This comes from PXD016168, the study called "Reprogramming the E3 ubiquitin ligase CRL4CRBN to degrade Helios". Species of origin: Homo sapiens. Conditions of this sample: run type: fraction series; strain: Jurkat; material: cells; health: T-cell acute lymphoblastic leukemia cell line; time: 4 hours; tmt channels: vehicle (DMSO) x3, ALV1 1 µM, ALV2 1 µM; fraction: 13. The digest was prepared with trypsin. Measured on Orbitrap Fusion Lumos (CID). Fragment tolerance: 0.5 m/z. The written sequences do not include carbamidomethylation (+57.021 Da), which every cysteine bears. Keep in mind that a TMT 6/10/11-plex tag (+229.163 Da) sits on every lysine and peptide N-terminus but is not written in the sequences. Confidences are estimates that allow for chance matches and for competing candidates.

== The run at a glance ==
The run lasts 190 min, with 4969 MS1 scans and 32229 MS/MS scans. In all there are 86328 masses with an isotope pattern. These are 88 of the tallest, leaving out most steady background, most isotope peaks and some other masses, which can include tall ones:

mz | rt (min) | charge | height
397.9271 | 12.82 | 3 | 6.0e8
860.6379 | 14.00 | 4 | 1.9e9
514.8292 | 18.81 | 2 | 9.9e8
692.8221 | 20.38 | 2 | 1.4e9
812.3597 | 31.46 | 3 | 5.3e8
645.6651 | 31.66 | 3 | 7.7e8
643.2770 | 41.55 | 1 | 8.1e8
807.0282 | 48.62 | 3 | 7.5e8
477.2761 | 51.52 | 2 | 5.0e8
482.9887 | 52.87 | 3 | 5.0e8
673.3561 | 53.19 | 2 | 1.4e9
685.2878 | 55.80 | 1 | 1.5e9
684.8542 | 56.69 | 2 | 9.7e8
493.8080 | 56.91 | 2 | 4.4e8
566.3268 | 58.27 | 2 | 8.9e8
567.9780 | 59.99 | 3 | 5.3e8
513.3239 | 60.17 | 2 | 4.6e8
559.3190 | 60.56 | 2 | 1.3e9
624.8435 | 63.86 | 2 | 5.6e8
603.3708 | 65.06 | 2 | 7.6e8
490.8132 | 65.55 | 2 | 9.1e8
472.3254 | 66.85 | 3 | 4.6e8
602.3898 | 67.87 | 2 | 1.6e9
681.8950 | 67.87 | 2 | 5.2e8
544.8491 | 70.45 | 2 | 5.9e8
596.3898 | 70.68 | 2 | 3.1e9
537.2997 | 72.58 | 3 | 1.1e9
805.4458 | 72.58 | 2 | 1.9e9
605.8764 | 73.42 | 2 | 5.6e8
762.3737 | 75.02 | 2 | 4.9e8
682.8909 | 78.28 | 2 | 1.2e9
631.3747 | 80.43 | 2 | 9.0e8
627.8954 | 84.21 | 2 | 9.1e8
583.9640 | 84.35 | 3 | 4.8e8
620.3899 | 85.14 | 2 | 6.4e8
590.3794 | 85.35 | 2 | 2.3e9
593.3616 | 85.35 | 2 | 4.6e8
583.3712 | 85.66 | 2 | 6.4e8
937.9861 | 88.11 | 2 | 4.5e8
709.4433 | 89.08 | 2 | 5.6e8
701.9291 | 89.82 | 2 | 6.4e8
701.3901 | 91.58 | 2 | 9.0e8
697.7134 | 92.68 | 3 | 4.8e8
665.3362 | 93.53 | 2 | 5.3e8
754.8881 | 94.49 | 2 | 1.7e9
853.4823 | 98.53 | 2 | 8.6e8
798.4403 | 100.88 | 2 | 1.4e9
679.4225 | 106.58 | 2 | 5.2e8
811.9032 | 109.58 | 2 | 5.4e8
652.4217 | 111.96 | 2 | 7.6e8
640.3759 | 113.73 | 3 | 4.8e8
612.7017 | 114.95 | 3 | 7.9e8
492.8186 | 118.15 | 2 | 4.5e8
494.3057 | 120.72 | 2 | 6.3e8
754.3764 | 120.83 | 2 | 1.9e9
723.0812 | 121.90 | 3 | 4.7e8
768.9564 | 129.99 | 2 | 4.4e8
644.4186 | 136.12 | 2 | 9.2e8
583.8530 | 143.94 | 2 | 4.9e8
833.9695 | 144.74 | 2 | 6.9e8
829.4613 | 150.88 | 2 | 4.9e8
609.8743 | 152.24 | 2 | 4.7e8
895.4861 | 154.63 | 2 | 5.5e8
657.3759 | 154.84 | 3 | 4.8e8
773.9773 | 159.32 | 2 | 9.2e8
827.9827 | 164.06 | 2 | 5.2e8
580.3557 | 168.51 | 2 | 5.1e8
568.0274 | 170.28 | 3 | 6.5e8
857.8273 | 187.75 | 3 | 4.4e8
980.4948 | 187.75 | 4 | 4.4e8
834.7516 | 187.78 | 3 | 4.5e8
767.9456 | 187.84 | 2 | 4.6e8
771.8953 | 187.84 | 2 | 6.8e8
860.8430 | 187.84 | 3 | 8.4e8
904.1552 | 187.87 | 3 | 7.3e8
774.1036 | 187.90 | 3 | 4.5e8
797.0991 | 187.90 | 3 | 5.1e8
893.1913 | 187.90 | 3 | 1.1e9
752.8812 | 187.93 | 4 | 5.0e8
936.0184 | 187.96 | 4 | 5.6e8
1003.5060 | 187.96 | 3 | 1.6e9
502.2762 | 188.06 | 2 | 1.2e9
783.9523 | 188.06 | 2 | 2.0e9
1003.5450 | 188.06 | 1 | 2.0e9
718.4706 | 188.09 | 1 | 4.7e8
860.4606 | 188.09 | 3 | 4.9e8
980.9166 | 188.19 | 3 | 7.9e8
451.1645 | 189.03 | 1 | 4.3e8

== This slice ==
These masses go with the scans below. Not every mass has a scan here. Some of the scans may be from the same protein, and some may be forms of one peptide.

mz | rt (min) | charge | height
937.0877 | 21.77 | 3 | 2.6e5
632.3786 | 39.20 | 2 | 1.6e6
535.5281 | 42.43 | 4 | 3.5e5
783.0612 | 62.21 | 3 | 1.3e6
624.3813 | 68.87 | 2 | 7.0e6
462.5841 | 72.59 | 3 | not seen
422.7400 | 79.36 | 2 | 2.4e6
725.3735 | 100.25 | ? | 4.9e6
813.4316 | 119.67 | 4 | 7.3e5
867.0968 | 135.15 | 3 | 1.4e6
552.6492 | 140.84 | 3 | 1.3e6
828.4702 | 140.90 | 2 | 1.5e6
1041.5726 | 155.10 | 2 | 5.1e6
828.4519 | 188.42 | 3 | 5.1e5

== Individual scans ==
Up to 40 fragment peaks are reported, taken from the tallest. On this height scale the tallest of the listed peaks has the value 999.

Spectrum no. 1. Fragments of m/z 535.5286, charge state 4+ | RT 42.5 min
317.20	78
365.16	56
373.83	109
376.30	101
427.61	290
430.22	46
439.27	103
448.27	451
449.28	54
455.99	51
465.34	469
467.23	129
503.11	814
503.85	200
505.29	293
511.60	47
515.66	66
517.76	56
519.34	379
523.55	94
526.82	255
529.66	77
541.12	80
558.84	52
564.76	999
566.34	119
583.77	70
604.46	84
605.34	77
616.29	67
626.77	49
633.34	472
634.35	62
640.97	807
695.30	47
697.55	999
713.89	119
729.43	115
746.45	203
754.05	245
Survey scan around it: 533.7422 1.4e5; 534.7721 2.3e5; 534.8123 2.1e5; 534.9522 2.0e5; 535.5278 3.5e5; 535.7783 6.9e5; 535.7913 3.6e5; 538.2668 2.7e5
Explained peaks: [(448.27, "y(4)"), (519.34, "y(5) +A"), (633.34, "y(6) +N"), (746.45, "y(7) +L"), (373.83, "y(7)++"), (640.97, "b(10)++"), (697.55, "b(11)++ +L"), (754.05, "b(12)++ +L"), (503.11, "b(12)+++"), (541.12, "b(13)+++ +N"), (564.76, "b(14)+++ +A"), (616.29, "y(6)-NH3"), (729.43, "y(7)-NH3"), (465.34, "b(11)+++ or y(9)++"), (467.23, "a(3) or b(7)++"), (604.46, "y(11)++ or a(4)"), (449.28, "y(4) isotope"), (634.35, "y(6) isotope")]
Proposed sequence: AGHHQTAYNALLNAGESR (prob. 99%)

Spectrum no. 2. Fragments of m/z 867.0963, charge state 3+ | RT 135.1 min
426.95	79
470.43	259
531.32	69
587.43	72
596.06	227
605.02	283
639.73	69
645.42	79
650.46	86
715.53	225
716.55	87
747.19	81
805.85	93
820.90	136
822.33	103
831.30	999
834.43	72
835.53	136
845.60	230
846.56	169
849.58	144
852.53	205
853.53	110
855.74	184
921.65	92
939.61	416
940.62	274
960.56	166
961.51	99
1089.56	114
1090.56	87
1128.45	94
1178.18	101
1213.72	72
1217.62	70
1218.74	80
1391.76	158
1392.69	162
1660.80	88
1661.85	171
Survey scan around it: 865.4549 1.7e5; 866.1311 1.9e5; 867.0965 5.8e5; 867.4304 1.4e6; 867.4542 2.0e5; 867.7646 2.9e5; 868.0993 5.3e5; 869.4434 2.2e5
Explained peaks: [(531.32, "y(4)"), (645.42, "y(5) +N"), (845.60, "y(7) +SL"), (960.56, "y(8) +D"), (1089.56, "y(9) +E"), (1217.62, "y(10) +Q"), (1391.76, "y(12) +SS"), (1660.80, "y(15) +PGD"), (831.30, "y(15)++"), (587.43, "b(3) +PLF"), (715.53, "b(4) +Q"), (852.53, "b(5) +H"), (426.95, "b(5)++"), (939.61, "b(6) +S"), (470.43, "b(6)++"), (605.02, "b(9)++ +PGD"), (834.43, "b(5)-H2O"), (835.53, "b(5)-NH3"), (747.19, "b(12)-H2O++"), (921.65, "b(15)++ or b(6)-H2O"), (1128.45, "b(18)++ or y(20)-H2O++"), (716.55, "b(4) isotope"), (853.53, "b(5) isotope"), (940.62, "b(6) isotope"), (961.51, "y(8) isotope"), (1090.56, "y(9) isotope"), (1392.69, "y(12) isotope")]
Proposed sequence: PLFQHSPGDSSQEDSLNWVAR (prob. 99%)

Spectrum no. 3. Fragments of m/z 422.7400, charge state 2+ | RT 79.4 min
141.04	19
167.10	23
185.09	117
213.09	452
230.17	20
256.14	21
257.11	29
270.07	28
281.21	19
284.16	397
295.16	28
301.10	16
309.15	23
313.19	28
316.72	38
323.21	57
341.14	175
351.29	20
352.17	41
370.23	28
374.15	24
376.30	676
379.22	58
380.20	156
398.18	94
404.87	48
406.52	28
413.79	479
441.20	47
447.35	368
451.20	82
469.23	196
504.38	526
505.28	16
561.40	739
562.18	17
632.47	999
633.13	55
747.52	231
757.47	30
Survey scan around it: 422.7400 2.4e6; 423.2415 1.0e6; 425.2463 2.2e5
Explained peaks: none made
Proposed sequence: not identified

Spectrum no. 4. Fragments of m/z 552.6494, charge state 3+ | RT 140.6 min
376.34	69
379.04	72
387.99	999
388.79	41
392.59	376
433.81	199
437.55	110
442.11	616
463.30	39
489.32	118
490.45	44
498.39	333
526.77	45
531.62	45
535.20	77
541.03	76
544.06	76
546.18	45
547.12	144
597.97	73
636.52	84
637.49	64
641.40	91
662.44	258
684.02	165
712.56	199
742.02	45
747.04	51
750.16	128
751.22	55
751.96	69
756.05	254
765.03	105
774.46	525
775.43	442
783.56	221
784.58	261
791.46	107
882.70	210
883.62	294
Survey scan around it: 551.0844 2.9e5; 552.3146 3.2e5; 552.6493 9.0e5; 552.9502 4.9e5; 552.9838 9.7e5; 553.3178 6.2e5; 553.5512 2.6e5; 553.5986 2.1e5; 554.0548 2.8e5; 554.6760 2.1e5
Explained peaks: [(774.46, "y(7)"), (387.99, "y(7)++"), (437.55, "y(8)++ +V"), (636.52, "b(4)"), (783.56, "b(5) +F"), (392.59, "b(5)++"), (882.70, "b(6) +V"), (442.11, "b(6)++"), (547.12, "prec-H2O+++")]
Proposed sequence: VPPLFVPQGTSER (prob. 90%)

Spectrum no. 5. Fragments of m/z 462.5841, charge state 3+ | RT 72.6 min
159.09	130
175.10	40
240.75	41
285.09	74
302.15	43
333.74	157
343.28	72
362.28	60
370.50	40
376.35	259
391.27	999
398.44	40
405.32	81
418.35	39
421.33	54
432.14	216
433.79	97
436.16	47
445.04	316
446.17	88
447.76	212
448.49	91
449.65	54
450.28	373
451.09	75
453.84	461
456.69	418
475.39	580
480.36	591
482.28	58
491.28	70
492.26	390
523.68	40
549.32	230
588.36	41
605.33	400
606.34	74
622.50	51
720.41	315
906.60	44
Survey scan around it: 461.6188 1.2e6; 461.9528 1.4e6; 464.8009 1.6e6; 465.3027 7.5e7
Explained peaks: [(175.10, "y(1) +R"), (405.32, "y(3) +TE"), (492.26, "y(4) +S"), (605.33, "y(5) +L"), (720.41, "y(6) +D"), (906.60, "y(7) +W"), (453.84, "y(7)++"), (343.28, "b(1) +I"), (480.36, "b(2) +H"), (240.75, "b(2)++"), (333.74, "b(3)++ +W"), (391.27, "b(4)++ +D"), (447.76, "b(5)++ +L"), (491.28, "b(6)++ +S"), (588.36, "y(5)-NH3"), (482.28, "b(6)-H2O++"), (456.69, "prec-H2O+++"), (159.09, "imm(W)")]
Proposed sequence: IHWDLSTER (prob. 99%)

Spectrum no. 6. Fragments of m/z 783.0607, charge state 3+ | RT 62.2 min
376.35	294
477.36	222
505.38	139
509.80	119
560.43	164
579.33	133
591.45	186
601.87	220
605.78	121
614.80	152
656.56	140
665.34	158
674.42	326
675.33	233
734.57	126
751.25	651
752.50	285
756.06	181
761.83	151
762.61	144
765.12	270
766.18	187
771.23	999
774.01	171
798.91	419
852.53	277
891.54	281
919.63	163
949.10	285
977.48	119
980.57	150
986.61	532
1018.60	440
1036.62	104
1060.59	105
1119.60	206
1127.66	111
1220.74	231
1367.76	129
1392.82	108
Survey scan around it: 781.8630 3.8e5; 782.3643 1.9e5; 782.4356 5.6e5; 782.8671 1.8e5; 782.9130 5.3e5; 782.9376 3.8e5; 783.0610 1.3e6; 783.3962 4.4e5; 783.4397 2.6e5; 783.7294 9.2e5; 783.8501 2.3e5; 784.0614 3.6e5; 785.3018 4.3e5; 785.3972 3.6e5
Explained peaks: [(376.35, "y(1) +K"), (477.36, "y(2) +T"), (591.45, "y(3) +N"), (852.53, "y(5) +TC"), (980.57, "y(6) +Q"), (1127.66, "y(7) +M[Oxidation]"), (614.80, "y(8)++ +T"), (665.34, "y(9)++ +T"), (579.33, "b(3) +YVS"), (1018.60, "b(7)"), (509.80, "b(7)++"), (1119.60, "b(8) +T"), (560.43, "b(8)++"), (1220.74, "b(9) +T"), (1367.76, "b(10) +M[Oxidation]"), (798.91, "b(12)++ +QT"), (986.61, "b(15)++ +CNT"), (656.56, "y(9)-H2O++"), (601.87, "b(9)-H2O++"), (977.48, "b(15)-H2O++"), (891.54, "a(6)"), (919.63, "b(6) or y(14)-H2O++")]
Proposed sequence: YVSPQDVTTM[Oxidation]QTCNTK (prob. 99%)

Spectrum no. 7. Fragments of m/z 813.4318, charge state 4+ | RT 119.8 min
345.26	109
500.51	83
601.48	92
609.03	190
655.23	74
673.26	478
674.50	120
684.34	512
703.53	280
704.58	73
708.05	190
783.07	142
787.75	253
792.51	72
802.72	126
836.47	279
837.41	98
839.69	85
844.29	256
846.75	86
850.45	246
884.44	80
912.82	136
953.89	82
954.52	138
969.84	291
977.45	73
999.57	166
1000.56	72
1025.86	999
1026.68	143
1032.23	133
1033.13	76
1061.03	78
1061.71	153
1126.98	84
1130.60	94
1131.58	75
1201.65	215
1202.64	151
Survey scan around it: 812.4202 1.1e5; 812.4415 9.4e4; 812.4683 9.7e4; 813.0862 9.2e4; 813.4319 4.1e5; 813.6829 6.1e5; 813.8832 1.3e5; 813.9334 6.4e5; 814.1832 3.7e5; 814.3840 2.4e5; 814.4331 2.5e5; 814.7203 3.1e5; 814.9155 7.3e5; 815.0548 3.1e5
Explained peaks: [(703.53, "y(4)"), (787.75, "y(10)++"), (844.29, "y(11)++ +L"), (912.82, "y(12)++ +H"), (609.03, "y(12)+++"), (977.45, "y(13)++ +E"), (1025.86, "y(14)++ +P"), (684.34, "y(14)+++"), (708.05, "y(15)+++ +A"), (1126.98, "y(16)++ +M"), (969.84, "y(22)+++"), (345.26, "b(1) +N[Deamidated]"), (836.47, "b(6)"), (999.57, "b(7) +Y"), (500.51, "b(7)++"), (1130.60, "b(8) +M"), (1201.65, "b(9) +A"), (601.48, "b(9)++"), (783.07, "b(12)++ +PEH"), (839.69, "b(13)++ +L"), (850.45, "b(19)+++"), (673.26, "y(8)++ or b(5)"), (704.58, "y(4) isotope"), (837.41, "b(6) isotope"), (1000.56, "b(7) isotope"), (1131.58, "b(8) isotope"), (1202.64, "b(9) isotope")]
Proposed sequence: N[Deamidated]GGTLYYMAPEHLNDVNAKPTEK (prob. 95%)

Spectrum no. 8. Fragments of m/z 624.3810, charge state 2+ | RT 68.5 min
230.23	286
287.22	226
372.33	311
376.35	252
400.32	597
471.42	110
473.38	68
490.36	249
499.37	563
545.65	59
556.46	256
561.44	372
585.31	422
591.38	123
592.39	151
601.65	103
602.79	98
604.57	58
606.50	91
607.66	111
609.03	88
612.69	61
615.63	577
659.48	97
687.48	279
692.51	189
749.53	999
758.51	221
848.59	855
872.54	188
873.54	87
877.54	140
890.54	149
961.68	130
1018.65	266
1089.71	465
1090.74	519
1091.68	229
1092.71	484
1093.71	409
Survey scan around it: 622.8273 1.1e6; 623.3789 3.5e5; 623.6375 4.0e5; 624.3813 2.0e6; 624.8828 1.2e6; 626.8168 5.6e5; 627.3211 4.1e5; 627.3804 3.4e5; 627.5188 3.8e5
Explained peaks: [(376.35, "y(1) +K"), (490.36, "y(2) +N"), (561.44, "y(3) +A"), (692.51, "y(4) +M"), (749.53, "y(5) +G"), (961.68, "y(7) +VL"), (287.22, "b(1) +G"), (499.37, "b(3) +VL"), (556.46, "b(4) +G"), (687.48, "b(5) +M"), (758.51, "b(6) +A"), (872.54, "b(7) +N"), (473.38, "y(2)-NH3"), (471.42, "a(3)"), (659.48, "a(5)"), (615.63, "prec-H2O++"), (873.54, "b(7) isotope")]
Proposed sequence: GVLGMANK (prob. 80%); alternatively GLVGMANK (prob. 15%)
The peaks leave doubt about the order of one residue pair.

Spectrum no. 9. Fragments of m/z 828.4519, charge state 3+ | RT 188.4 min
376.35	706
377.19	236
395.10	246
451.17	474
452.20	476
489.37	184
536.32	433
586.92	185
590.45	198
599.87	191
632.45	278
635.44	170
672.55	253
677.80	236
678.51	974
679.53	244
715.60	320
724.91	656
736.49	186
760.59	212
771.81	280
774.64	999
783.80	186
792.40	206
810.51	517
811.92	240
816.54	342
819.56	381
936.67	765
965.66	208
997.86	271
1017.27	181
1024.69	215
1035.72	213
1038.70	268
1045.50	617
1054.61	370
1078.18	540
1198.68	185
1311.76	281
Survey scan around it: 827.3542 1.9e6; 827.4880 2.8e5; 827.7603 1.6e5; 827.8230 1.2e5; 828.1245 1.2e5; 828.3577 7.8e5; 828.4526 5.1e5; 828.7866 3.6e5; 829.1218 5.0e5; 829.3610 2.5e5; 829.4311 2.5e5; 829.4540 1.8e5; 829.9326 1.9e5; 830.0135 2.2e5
Explained peaks: [(376.35, "y(1) +K"), (536.32, "y(2) +C"), (635.44, "y(3) +V"), (736.49, "y(4) +T"), (936.67, "y(6) +LS"), (1035.72, "y(7) +V"), (586.92, "y(8)++ +H"), (1078.18, "y(17)++"), (1038.70, "b(8)"), (1311.76, "b(10) +IC"), (724.91, "b(11)++ +H"), (774.64, "b(12)++ +V"), (1054.61, "b(17)++"), (965.66, "b(16)-H2O++"), (377.19, "y(1) isotope")]
Proposed sequence: VPAPSIEDICHVLSTVCK (prob. 98%)

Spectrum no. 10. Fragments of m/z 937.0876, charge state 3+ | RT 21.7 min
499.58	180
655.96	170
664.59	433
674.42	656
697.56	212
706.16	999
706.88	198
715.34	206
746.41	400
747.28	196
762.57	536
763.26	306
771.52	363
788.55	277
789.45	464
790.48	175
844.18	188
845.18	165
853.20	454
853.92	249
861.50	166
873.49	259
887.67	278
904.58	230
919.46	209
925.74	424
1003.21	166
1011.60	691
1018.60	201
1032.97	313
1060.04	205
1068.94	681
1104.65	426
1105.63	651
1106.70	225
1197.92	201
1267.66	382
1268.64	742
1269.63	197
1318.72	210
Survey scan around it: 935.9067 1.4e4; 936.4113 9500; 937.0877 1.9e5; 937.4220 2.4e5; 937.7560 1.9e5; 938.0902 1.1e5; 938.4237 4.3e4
Explained peaks: [(674.42, "y(6)"), (788.55, "y(7) +N"), (1104.65, "y(10) +SND"), (1267.66, "y(11) +Y"), (746.41, "b(5)"), (861.50, "b(6) +N[Deamidated]"), (715.34, "b(11)++"), (1011.60, "b(16)++"), (1068.94, "b(17)++ +N"), (1197.92, "b(20)++ or y(21)++"), (747.28, "b(5) isotope")]
Proposed sequence: NASEDN[Deamidated]HSENTLYSNDNGSNLQR (prob. 30%); alternatively N[Deamidated]ASEDNHSENTLYSNDNGSNLQR (prob. 30%); alternatively NASEDNHSENTLYSNDN[Deamidated]GSNLQR (prob. 25%); alternatively other (prob. 15%)
Localization is not certain.

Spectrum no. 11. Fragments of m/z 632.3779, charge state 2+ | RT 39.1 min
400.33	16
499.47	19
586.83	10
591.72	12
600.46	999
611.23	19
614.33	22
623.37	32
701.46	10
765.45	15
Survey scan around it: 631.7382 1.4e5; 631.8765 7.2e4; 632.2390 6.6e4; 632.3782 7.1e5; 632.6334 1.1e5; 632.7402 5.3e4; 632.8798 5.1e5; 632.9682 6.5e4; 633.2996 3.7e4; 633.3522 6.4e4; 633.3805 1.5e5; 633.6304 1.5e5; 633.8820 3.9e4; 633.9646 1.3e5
Explained peaks: [(623.37, "prec-H2O++")]
Proposed sequence: GVLGM[Oxidation]ANK (prob. 60%); alternatively other (prob. 40%)

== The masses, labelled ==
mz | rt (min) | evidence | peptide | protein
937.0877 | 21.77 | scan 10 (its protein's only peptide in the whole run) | NASEDN[Deamidated]HSENTLYSNDNGSNLQR (site uncertain) | SRFBP1 (rests on one peptide)
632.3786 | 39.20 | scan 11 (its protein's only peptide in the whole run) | GVLGM[Oxidation]ANK (uncertain) | PPIL6, if the peptide is right (rests on one peptide)
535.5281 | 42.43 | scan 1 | AGHHQTAYNALLNAGESR | ATR
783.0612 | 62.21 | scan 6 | YVSPQDVTTM[Oxidation]QTCNTK | PARP12
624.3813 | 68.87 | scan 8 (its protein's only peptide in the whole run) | GVLGMANK (uncertain) | PPIL6, if the peptide is right (rests on one peptide)
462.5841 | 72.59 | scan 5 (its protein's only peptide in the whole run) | IHWDLSTER | ADCK1 (rests on one peptide)
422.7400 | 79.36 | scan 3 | unassigned | -
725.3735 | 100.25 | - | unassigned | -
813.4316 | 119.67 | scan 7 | N[Deamidated]GGTLYYMAPEHLNDVNAKPTEK | RIPK1
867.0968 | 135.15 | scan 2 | PLFQHSPGDSSQEDSLNWVAR | ATR
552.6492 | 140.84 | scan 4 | VPPLFVPQGTSER | PARP12
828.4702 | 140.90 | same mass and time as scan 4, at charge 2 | VPPLFVPQGTSER | PARP12
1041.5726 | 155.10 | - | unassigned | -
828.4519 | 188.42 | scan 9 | VPAPSIEDICHVLSTVCK | RFC3

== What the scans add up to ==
- Scans 1 and 2: 2 peptides of Serine/threonine-protein kinase ATR (ATR, Q13535). These scans cover residues 1866-1886 and 1934-1951 of its 2644 residues.
- Scans 4 and 6: 2 peptides of Protein mono-ADP-ribosyltransferase PARP12 (PARP12, Q9H0J9). These scans cover residues 243-255 and 462-477 of its 701 residues.